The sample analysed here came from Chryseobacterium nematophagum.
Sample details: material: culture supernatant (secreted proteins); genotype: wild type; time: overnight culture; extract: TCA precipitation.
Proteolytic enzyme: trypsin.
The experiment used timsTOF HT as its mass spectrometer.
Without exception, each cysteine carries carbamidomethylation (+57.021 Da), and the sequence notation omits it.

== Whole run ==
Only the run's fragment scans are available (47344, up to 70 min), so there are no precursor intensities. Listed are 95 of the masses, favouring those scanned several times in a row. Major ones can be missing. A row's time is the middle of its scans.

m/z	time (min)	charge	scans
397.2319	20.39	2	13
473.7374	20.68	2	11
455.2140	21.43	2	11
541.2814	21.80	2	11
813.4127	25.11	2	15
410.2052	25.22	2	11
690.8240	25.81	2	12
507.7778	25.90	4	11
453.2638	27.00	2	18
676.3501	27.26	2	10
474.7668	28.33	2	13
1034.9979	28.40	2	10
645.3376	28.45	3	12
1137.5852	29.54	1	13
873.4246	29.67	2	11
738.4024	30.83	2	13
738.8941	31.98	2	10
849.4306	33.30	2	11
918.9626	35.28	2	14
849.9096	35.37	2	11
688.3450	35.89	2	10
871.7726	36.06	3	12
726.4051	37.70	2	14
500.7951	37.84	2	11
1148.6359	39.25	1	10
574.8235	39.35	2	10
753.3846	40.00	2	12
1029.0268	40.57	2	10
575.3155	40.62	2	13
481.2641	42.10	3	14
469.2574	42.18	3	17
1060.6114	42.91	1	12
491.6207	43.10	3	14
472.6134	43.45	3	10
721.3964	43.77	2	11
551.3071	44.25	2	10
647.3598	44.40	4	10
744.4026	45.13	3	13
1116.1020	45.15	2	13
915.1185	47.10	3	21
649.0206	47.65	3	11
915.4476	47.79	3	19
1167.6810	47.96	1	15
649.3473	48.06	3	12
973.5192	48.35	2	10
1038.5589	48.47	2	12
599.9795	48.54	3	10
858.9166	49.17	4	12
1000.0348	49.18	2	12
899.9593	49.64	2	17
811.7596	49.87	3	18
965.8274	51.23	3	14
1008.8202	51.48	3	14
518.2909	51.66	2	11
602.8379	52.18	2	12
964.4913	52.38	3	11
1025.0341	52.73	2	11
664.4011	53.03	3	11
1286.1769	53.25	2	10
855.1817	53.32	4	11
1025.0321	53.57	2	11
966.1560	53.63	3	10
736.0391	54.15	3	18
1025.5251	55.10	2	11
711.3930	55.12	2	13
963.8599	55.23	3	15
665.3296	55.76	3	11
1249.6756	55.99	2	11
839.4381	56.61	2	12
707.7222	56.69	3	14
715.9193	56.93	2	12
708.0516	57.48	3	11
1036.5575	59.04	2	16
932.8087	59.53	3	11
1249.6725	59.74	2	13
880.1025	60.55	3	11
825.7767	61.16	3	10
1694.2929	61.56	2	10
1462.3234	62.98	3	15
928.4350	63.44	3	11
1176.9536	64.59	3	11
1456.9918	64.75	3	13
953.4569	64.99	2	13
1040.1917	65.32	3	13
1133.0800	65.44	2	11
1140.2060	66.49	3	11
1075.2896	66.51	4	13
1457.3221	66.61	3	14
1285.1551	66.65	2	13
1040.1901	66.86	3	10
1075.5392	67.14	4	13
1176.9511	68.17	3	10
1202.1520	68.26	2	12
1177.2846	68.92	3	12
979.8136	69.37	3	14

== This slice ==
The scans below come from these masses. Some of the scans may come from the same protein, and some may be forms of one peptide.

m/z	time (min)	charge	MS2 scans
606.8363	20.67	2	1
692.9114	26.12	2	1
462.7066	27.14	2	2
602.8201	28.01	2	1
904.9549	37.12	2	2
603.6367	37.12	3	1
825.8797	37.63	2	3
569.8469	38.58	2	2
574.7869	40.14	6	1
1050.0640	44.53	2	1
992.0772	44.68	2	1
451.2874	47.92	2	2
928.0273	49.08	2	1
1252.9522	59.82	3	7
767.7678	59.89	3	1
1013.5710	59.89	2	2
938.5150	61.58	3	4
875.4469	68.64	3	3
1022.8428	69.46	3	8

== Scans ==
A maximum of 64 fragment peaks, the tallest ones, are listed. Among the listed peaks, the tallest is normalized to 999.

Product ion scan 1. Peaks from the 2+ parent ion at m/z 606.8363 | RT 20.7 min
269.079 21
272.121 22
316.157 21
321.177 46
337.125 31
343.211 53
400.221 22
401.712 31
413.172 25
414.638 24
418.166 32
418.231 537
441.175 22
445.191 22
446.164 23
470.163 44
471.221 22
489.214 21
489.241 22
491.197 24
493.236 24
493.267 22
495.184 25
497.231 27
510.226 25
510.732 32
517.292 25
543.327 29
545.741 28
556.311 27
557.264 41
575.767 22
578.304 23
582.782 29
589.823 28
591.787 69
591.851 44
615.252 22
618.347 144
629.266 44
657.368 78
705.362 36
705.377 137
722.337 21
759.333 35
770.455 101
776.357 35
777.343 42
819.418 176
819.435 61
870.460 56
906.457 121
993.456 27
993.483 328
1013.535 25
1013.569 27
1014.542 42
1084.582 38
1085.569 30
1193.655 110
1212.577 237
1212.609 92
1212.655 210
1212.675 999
Best hit: KANEINSIPAR
Est. probability: 0.90
From: beta-N-acetylhexosaminidase (D1632_04390, A0A3M7LEE3)
Peak labels: y3+ (343.211), y5+ (543.327), b5+ (556.311), y6+ (657.368), y7+ (770.455), b8+ (870.460), y9+ (1013.535), y10+ (1084.582), precursor+ (1212.675)

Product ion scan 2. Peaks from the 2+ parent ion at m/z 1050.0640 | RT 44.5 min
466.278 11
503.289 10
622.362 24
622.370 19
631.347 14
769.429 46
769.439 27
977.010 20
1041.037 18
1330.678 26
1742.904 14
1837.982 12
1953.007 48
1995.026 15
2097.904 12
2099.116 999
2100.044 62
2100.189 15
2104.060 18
Best hit: IATAHKFPWAMTLGAIQDK
Est. probability: 0.90
From: beta-N-acetylhexosaminidase (D1632_04390, A0A3M7LEE3)
Peak labels: y4+ (503.289), b6+ (622.370), y6+ (631.347), b7+ (769.439), b18++ (977.010), precursor-H2O++ (1041.037), y12+ (1330.678), y15+ (1742.904), b17+ (1837.982), b18+ (1953.007), precursor+ (2099.116)

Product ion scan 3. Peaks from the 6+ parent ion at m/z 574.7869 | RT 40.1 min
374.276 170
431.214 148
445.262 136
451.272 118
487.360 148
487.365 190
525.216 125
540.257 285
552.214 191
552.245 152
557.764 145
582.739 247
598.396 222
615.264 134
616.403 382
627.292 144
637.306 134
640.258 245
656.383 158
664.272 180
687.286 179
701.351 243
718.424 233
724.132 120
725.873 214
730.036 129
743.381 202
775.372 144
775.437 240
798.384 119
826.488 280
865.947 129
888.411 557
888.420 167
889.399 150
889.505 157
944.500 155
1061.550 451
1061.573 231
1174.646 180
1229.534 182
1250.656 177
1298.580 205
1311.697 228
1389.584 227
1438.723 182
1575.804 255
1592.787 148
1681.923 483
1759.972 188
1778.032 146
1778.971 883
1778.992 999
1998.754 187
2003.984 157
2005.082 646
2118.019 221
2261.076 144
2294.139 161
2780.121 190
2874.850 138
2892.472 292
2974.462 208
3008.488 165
Best hit: LYCDPTGHFPHNPEPLKEHLGDICELVKK
Est. probability: 0.90
From: Phosphoglucosamine mutase (glmM, A0A3M7LF06)
Peak labels: y3+ (374.276), y7++ (445.262), y4+ (487.360), internal PTGHF (540.257), b4+ (552.214), y5-H2O+ (598.396), y5+ (616.403), internal PTGHFP (637.306), internal PLKEHL (718.424), y7+ (889.505), y9+ (1061.573), y10+ (1174.646), y21++ (1250.656), y11+ (1311.697), y14+ (1681.923), y15+ (1778.992), y17+ (2005.082), y25+ (2892.472)

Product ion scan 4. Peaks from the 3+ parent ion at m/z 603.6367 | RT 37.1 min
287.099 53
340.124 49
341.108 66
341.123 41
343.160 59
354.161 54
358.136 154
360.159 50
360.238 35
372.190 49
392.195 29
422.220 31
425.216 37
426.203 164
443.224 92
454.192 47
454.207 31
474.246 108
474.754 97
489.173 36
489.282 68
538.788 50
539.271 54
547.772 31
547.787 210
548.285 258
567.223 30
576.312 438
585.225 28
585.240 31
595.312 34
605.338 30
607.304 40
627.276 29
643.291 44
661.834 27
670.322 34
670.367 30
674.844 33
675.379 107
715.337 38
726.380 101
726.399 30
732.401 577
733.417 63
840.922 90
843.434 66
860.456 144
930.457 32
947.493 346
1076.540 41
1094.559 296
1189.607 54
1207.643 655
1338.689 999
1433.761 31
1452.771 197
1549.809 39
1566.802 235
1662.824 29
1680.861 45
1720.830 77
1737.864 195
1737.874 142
Best hit: AGNDIMLFSQGVSEGKR
Est. probability: 0.99
From: beta-N-acetylhexosaminidase (D1632_04390, A0A3M7LEE3)
Peak labels: internal GND (287.099), b4-H2O+ (340.124), b4-NH3+ (341.108), internal NDI (343.160), b4+ (358.136), internal DIM (360.159), y3+ (360.238), internal SQGV (372.190), y8-NH3++ (422.220), b5-NH3+ (454.192), y9++ (474.246), y4+ (489.282), y10-H2O++ (538.788), y10-NH3++ (539.271), y10++ (547.787), y10++ 13C (548.285), y5+ (576.312), b6-NH3+ (585.240), y11-H2O++ (595.312), y6+ (675.379), b7+ (715.337), y13++ (726.380), y7+ (732.401), y15++ (840.922), y8-NH3+ (843.434), y8+ (860.456), y9-NH3+ (930.457), y9+ (947.493), y10-H2O+ (1076.540), y10+ (1094.559), y11+ (1207.643), y12+ (1338.689), y13-H2O+ (1433.761), y14+ (1566.802), y15-H2O+ (1662.824), y15+ (1680.861), y16-NH3+ (1720.830), y16+ (1737.864)

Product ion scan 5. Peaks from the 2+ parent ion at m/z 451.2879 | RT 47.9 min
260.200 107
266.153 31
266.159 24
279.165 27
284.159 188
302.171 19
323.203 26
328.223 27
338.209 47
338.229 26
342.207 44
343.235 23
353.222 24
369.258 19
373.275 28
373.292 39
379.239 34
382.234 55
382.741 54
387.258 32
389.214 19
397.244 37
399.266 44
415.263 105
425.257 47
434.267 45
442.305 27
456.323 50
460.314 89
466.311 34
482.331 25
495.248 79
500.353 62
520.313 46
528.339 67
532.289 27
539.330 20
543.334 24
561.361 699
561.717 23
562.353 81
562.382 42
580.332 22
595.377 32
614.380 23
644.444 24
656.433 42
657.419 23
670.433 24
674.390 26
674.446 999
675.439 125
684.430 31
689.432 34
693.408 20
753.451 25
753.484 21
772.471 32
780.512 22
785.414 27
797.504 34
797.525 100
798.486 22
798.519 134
Best hit: NIITSLLK
Est. probability: 0.99
From: beta-N-acetylhexosaminidase (D1632_04390, A0A3M7LEE3)
Peak labels: y2+ (260.200), internal ITS-H2O (284.159), internal ITS (302.171), internal IIT (328.223), y4-H2O+ (442.305), y4+ (460.314), y5+ (561.361), y6-H2O+ (656.433), y6-NH3+ (657.419), y6+ (674.446)

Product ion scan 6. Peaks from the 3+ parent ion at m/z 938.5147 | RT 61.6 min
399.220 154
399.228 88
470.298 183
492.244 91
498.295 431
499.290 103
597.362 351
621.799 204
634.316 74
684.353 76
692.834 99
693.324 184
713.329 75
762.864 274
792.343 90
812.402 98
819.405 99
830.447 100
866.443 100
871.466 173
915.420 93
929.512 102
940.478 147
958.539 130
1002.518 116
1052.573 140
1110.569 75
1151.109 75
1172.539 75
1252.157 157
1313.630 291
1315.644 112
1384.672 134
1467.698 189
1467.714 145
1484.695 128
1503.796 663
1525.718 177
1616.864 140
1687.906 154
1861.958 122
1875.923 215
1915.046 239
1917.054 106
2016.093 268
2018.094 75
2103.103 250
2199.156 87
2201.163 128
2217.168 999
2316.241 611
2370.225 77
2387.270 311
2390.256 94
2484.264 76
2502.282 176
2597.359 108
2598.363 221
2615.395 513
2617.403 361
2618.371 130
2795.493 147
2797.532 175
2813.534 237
Best hit: VVLDAVNSTGGIAIPMLLDKLGCETVK
Est. probability: 0.99
From: Phosphoglucosamine mutase (glmM, A0A3M7LF06)
Peak labels: internal VLDA (399.228), a5+ (470.298), b5+ (498.295), b6+ (597.362), y6+ (693.324), y17++ (929.512), y13+ (1503.796), y14+ (1616.864), y15+ (1687.906), y18+ (1915.046), y19+ (2016.093), y20+ (2103.103), y21-H2O+ (2199.156), y21+ (2217.168), y22+ (2316.241), y23-NH3+ (2370.225), y23+ (2387.270), y24-H2O+ (2484.264), y24+ (2502.282), y25-H2O+ (2597.359), y25-NH3+ (2598.363), y25+ (2615.395), precursor+ (2813.534)

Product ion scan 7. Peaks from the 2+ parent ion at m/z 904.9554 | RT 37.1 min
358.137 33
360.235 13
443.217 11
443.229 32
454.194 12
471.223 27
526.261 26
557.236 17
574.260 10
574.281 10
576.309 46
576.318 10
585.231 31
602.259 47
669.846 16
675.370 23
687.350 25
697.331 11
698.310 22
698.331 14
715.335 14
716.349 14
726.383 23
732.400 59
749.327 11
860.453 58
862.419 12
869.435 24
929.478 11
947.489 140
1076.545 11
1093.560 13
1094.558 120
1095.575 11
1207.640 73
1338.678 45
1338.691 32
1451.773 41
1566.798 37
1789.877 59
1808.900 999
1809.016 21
Same neutral mass as scan 4, in a different charge state and at about the same time. Recurring here: that scan's y7+, y8+, y9+, y10+, y11+, y12+, y13++ and y14+.
Best hit: AGNDIMLFSQGVSEGKR
Est. probability: 0.99
From: beta-N-acetylhexosaminidase (D1632_04390, A0A3M7LEE3)
Peak labels: b4+ (358.137), y3+ (360.235), b5-NH3+ (454.194), b5+ (471.223), y5+ (576.309), b6-NH3+ (585.231), b6+ (602.259), y12++ (669.846), y6+ (675.370), a7+ (687.350), b7-H2O+ (697.331), b7-NH3+ (698.310), b7+ (715.335), y13++ (726.383), y7+ (732.400), y8+ (860.453), b8+ (862.419), y16++ (869.435), y9-H2O+ (929.478), y9+ (947.489), y10-H2O+ (1076.545), y10+ (1094.558), y11+ (1207.640), y12+ (1338.678), y13+ (1451.773), y14+ (1566.798), precursor+ (1808.900)

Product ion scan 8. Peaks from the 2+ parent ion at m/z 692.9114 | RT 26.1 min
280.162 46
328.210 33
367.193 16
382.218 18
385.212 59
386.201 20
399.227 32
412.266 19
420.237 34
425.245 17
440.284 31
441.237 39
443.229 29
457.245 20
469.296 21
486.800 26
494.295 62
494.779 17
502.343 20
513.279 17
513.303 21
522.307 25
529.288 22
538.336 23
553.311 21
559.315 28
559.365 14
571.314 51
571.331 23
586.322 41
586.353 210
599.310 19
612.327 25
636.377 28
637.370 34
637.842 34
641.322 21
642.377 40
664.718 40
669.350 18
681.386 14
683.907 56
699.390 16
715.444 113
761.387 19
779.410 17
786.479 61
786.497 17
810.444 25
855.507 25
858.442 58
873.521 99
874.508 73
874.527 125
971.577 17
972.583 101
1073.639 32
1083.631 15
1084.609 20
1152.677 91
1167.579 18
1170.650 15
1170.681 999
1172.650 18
Best hit: LTPTVSAGVGAGVKK
Est. probability: 0.99
From: TolC family protein (D1631_15505, A0A3M7TJG0)
Peak labels: internal PTVS (385.212), internal TPTV (399.227), y11++ (486.800), b5-H2O+ (494.295), y5+ (502.343), y6+ (559.365), y14++ (636.377), precursor-H2O++ (683.907), y8+ (715.444), y9+ (786.479), y10-H2O+ (855.507), y10+ (873.521), y11+ (972.583), y12+ (1073.639), y13-H2O+ (1152.677), y13+ (1170.681)

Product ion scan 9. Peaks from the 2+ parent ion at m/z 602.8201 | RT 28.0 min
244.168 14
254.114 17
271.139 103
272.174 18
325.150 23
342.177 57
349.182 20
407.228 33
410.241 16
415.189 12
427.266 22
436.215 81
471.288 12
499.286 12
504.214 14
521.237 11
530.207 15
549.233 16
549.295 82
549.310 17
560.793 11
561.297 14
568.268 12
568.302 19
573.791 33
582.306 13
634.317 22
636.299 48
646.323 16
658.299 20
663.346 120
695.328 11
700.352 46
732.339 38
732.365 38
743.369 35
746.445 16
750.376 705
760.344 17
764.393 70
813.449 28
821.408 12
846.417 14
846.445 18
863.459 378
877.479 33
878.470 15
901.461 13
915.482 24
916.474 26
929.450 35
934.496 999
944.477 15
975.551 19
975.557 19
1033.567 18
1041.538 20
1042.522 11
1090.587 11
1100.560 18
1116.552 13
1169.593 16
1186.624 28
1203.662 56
Best hit: NGVAISNLSSSR
Est. probability: 0.99
From: Phosphoglucosamine mutase (glmM, A0A3M7LF06)
Peak labels: b3-NH3+ (254.114), b3+ (271.139), b4-NH3+ (325.150), b4+ (342.177), y3+ (349.182), y4+ (436.215), y5+ (549.295), y6-NH3+ (646.323), y6+ (663.346), y7-H2O+ (732.365), y7+ (750.376), y8+ (863.459), y9-H2O+ (916.474), y9+ (934.496), y10+ (1033.567), y11+ (1090.587)
Another precursor seems to contribute: TGLKGNDGWIKNDYPK, 3+, precursor 602.65. Ions: y2+ (244.168), y3+ (407.228), y5+ (636.299), b8+ (743.369), y6+ (764.393), y7+ (877.479), b9+ (929.450)

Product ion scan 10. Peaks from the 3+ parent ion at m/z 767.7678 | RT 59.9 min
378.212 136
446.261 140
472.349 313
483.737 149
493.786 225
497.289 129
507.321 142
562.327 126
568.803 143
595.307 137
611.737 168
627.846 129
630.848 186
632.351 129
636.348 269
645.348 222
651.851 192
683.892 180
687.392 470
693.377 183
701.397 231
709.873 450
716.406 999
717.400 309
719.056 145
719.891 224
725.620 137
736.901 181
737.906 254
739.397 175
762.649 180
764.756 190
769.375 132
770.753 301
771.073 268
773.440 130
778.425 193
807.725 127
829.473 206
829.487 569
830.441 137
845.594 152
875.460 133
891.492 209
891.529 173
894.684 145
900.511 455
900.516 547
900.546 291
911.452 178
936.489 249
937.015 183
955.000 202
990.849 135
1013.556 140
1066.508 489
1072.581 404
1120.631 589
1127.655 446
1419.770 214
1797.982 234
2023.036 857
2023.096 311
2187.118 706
Best hit: FKVVLDAVNSTGGIAIPMLLDK
Est. probability: 0.90
From: Phosphoglucosamine mutase (glmM, A0A3M7LF06)
Peak labels: b9++ (493.786), b14++ (701.397), y6+ (716.406), b15++ (736.901), y7+ (829.487), y8+ (900.516), y20++ (1013.556), y11+ (1127.655), b20-NH3+ (2023.096)

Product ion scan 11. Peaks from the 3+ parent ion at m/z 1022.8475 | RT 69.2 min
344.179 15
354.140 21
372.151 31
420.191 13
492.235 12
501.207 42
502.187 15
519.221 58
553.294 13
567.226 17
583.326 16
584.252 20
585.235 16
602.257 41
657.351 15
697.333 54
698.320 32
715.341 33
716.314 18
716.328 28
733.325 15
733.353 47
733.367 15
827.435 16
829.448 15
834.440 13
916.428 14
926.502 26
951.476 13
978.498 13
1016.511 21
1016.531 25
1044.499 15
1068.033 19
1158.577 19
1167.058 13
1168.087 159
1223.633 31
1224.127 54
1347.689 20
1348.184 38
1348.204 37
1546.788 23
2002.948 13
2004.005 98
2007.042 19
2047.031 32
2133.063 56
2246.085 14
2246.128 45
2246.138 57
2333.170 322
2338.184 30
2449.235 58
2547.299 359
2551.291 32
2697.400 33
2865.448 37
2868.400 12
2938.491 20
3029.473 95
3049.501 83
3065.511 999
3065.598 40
Best hit: unidentified
Seems to contain ions of: EAGNFTISLEGTEGLFSNGQAIYLYDKK, 3+, precursor 1022.51. Ions: b4+ (372.151), b5+ (519.221), y4+ (553.294), b7+ (733.353), y6+ (829.448), y13+ (1546.788), y18+ (2004.005), y19+ (2133.063), y20+ (2246.138), y21+ (2333.170), y23+ (2547.299), y26+ (2865.448)

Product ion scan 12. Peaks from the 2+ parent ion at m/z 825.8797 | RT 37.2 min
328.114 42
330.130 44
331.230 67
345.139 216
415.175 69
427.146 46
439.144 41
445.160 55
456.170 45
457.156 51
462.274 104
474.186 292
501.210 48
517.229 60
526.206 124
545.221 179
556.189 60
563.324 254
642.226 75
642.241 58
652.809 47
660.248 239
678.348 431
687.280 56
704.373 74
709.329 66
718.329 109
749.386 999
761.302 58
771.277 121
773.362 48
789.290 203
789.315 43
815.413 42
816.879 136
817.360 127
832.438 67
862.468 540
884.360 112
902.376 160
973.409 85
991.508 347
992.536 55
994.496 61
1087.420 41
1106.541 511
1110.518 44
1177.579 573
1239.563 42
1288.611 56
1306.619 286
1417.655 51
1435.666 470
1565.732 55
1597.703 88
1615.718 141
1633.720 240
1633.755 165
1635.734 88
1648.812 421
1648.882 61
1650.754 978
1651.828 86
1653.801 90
Best hit: SQEEADELADTMIAK
Est. probability: 0.99
From: Phosphoglucosamine mutase (glmM, A0A3M7LF06)
Peak labels: b3-NH3+ (328.114), internal EEA (330.130), y3+ (331.230), b3+ (345.139), internal EEAD (445.160), b4-H2O+ (456.170), b4-NH3+ (457.156), y4+ (462.274), b4+ (474.186), a5+ (517.229), b5+ (545.221), y5+ (563.324), b6-H2O+ (642.241), b6+ (660.248), y6+ (678.348), y13-H2O++ (709.329), y13++ (718.329), y7+ (749.386), b7-H2O+ (771.277), y14-H2O++ (773.362), b7+ (789.290), precursor-H2O++ (816.879), precursor-NH3++ (817.360), y8+ (862.468), b8-H2O+ (884.360), b8+ (902.376), b9+ (973.409), y9+ (991.508), y10+ (1106.541), y11+ (1177.579), y12-H2O+ (1288.611), y12+ (1306.619), y13-H2O+ (1417.655), y13+ (1435.666), precursor+ (1650.754)

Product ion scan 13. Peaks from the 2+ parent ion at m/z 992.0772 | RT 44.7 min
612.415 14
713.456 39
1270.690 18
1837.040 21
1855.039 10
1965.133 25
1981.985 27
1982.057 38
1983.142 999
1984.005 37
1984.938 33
Best hit: KKIELTPEINVDEILTK
Est. probability: 0.90
From: Phosphoglucosamine mutase (glmM, A0A3M7LF06)
Peak labels: b5+ (612.415), b6+ (713.456), y11+ (1270.690), b16+ (1837.040), y16+ (1855.039), precursor+ (1983.142)

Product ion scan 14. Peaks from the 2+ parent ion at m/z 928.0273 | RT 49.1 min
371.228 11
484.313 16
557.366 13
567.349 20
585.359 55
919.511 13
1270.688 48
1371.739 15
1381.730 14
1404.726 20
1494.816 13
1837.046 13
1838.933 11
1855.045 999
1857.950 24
Against scan 13, the neutral mass is about 128.10 Da lighter. The peaks in common include scan 13's y11+. Shifted by that mass: scan 13's b5+ to 484.313 (b4+ here), b6+ to 585.359 (b5+ here).
Best hit: KIELTPEINVDEILTK
Est. probability: 0.90
From: Phosphoglucosamine mutase (glmM, A0A3M7LF06)
Peak labels: b3+ (371.228), b4+ (484.313), a5+ (557.366), b5-H2O+ (567.349), b5+ (585.359), precursor-NH3++ (919.511), y11+ (1270.688), y12+ (1371.739), b12+ (1381.730), b13+ (1494.816), precursor+ (1855.045)

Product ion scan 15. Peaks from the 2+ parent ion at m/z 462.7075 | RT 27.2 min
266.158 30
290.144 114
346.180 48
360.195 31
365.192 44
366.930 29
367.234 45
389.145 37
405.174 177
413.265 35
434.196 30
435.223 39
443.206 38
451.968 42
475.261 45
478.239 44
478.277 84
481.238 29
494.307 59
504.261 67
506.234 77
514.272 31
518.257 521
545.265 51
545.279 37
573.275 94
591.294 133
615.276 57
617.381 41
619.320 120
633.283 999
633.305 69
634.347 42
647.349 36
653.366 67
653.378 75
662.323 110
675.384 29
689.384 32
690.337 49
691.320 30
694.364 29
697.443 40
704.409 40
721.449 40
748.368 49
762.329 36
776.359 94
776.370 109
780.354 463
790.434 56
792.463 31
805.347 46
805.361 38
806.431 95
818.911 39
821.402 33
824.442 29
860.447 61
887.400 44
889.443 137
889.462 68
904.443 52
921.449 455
Best hit: no confident match

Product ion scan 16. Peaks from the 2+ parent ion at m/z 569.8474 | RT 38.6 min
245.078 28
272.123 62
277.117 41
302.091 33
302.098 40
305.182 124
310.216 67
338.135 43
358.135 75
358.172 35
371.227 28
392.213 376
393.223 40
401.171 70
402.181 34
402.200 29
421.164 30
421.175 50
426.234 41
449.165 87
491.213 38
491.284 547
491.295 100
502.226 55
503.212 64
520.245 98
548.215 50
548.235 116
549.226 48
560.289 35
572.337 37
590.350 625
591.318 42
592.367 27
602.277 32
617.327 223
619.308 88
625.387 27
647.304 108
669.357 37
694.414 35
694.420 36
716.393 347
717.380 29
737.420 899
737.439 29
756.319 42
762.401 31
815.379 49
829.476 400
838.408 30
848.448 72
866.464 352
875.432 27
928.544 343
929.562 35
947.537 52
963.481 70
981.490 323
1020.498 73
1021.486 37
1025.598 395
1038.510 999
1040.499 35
Best hit: LPVLVNDQLK
Est. probability: 0.99
From: beta-N-acetylhexosaminidase (D1632_04390, A0A3M7LEE3)
Peak labels: b3+ (310.216), internal NDQ (358.135), y3-NH3+ (371.227), y5+ (617.327), y6+ (716.393), y7+ (829.476), y8+ (928.544), y9+ (1025.598)
Another precursor seems to contribute: VGDEFVVSSAK, 2+, precursor 569.29. Ions: b3+ (272.123), y3+ (305.182), y4+ (392.213), y5+ (491.284), b5+ (548.235), y6+ (590.350), b6+ (647.304), y7+ (737.420), y8+ (866.464), y9+ (981.490), y10+ (1038.510)

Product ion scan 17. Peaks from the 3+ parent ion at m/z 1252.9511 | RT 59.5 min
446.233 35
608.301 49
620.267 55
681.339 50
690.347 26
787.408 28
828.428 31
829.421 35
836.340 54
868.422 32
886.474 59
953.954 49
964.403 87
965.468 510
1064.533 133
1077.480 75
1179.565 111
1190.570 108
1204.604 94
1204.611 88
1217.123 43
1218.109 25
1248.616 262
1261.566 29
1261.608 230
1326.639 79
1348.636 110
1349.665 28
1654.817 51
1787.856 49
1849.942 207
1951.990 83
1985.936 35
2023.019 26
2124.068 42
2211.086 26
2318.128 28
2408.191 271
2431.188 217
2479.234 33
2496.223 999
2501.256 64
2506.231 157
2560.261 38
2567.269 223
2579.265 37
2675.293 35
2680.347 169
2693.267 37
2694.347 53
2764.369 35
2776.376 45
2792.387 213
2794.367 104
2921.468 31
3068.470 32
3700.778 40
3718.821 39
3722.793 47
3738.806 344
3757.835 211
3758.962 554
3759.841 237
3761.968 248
Best hit: no reliable match
Seems to contain ions of: NGTFEASEQILASPTSTATPVTNLFDVPSTAYNGVR, 3+, precursor 1252.62. Ions: b6+ (620.267), b8+ (836.340), b9+ (964.403), b10+ (1077.480), b11+ (1190.570), b12+ (1261.608), b13+ (1348.636), y17+ (1849.942), b23+ (2318.128), b24+ (2431.188)

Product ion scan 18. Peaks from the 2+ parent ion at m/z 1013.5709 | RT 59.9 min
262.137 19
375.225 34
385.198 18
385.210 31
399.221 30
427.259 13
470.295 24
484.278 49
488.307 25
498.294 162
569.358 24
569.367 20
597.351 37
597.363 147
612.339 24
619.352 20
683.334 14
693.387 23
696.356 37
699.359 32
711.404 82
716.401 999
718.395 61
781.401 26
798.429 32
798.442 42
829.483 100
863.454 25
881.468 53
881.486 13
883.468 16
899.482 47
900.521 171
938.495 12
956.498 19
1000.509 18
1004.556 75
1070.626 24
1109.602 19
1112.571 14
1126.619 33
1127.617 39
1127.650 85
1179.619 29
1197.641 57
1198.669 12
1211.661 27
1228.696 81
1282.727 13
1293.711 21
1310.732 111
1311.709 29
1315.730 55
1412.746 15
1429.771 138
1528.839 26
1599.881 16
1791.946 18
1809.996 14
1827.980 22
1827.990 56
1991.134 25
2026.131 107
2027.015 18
Against scan 10, the neutral mass is about 275.15 Da lighter. Shared peaks include scan 10's y6+, y7+, y8+ and y11+.
Best hit: VVLDAVNSTGGIAIPMLLDK
Est. probability: 0.99
From: Phosphoglucosamine mutase (glmM, A0A3M7LF06)
Peak labels: y2+ (262.137), y3+ (375.225), b4+ (427.259), y4-H2O+ (470.295), y4+ (488.307), b5+ (498.294), a6+ (569.367), b6+ (597.363), y5+ (619.352), b7-H2O+ (693.387), b7+ (711.404), y6+ (716.401), b8-NH3+ (781.401), b8+ (798.442), y7+ (829.483), b9-H2O+ (881.468), b9+ (899.482), y8+ (900.521), b10-H2O+ (938.495), b10+ (956.498), precursor-H2O++ (1004.556), y10+ (1070.626), b12+ (1126.619), b12+ 13C (1127.617), y11+ (1127.650), b13+ (1197.641), y12-NH3+ (1211.661), y12+ (1228.696), b14-NH3+ (1293.711), b14+ (1310.732), y13+ (1315.730), y14-NH3+ (1412.746), y14+ (1429.771), y15+ (1528.839), y16+ (1599.881), y18-H2O+ (1809.996), y18+ (1827.990), precursor+ (2026.131)

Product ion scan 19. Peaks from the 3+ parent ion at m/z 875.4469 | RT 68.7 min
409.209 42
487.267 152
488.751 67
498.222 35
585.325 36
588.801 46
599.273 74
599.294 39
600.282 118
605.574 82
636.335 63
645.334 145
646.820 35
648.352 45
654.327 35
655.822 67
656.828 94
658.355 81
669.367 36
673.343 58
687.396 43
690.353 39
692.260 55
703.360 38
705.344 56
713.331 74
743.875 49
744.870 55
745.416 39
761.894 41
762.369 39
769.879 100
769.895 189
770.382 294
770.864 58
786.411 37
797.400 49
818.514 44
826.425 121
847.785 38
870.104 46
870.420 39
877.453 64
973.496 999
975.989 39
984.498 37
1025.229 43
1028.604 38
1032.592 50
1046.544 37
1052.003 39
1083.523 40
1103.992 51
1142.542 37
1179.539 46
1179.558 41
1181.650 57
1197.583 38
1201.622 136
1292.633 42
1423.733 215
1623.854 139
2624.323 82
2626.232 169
Best hit: EDAFDIHIQQILDLPMVDAEAIK
Est. probability: 0.90
From: Phosphoglucosamine mutase (glmM, A0A3M7LF06)
Peak labels: b10++ (599.273), b11-H2O++ (646.820), b11++ (655.822), b12-H2O++ (703.360), y7+ (745.416), b13++ (769.879), y14-NH3++ (769.895), b14++ (826.425), y9+ (973.496), b10-H2O+ (1179.539), y21-H2O++ (1181.650), y11+ (1201.622), b11-H2O+ (1292.633), b12+ (1423.733), precursor+ (2624.323)

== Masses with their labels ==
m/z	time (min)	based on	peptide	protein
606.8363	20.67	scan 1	KANEINSIPAR	beta-N-acetylhexosaminidase (A0A3M7LEE3)
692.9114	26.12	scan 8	LTPTVSAGVGAGVKK	TolC family protein (A0A3M7TJG0)
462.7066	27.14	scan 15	not assigned	-
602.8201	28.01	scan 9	NGVAISNLSSSR	glmM
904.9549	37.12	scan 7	AGNDIMLFSQGVSEGKR	beta-N-acetylhexosaminidase (A0A3M7LEE3)
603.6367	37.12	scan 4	AGNDIMLFSQGVSEGKR	beta-N-acetylhexosaminidase (A0A3M7LEE3)
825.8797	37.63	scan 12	SQEEADELADTMIAK	glmM
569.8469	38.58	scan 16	LPVLVNDQLK	beta-N-acetylhexosaminidase (A0A3M7LEE3)
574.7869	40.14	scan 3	LYCDPTGHFPHNPEPLKEHLGDICELVKK	glmM
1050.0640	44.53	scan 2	IATAHKFPWAMTLGAIQDK	beta-N-acetylhexosaminidase (A0A3M7LEE3)
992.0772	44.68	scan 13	KKIELTPEINVDEILTK	glmM
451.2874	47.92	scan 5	NIITSLLK	beta-N-acetylhexosaminidase (A0A3M7LEE3)
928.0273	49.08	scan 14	KIELTPEINVDEILTK	glmM
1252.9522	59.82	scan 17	not assigned	-
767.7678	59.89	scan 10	FKVVLDAVNSTGGIAIPMLLDK	glmM
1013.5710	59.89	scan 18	VVLDAVNSTGGIAIPMLLDK	glmM
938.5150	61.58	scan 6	VVLDAVNSTGGIAIPMLLDKLGCETVK	glmM
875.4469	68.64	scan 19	EDAFDIHIQQILDLPMVDAEAIK	glmM
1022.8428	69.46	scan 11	not assigned	-

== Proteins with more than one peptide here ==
- Scans 1, 2, 4, 5, 7 and 16: 5 peptides of beta-N-acetylhexosaminidase (D1632_04390, A0A3M7LEE3). These scans cover residues 124-142, 281-288, 323-339, 445-455 and 542-551 of its 578 residues.
- Scans 3, 6, 9, 10, 12, 13, 14, 18 and 19: 9 peptides of Phosphoglucosamine mutase (glmM, A0A3M7LF06). These scans cover residues 157-179, 183-240, 284-295, 381-397 and 441-455 of its 460 residues.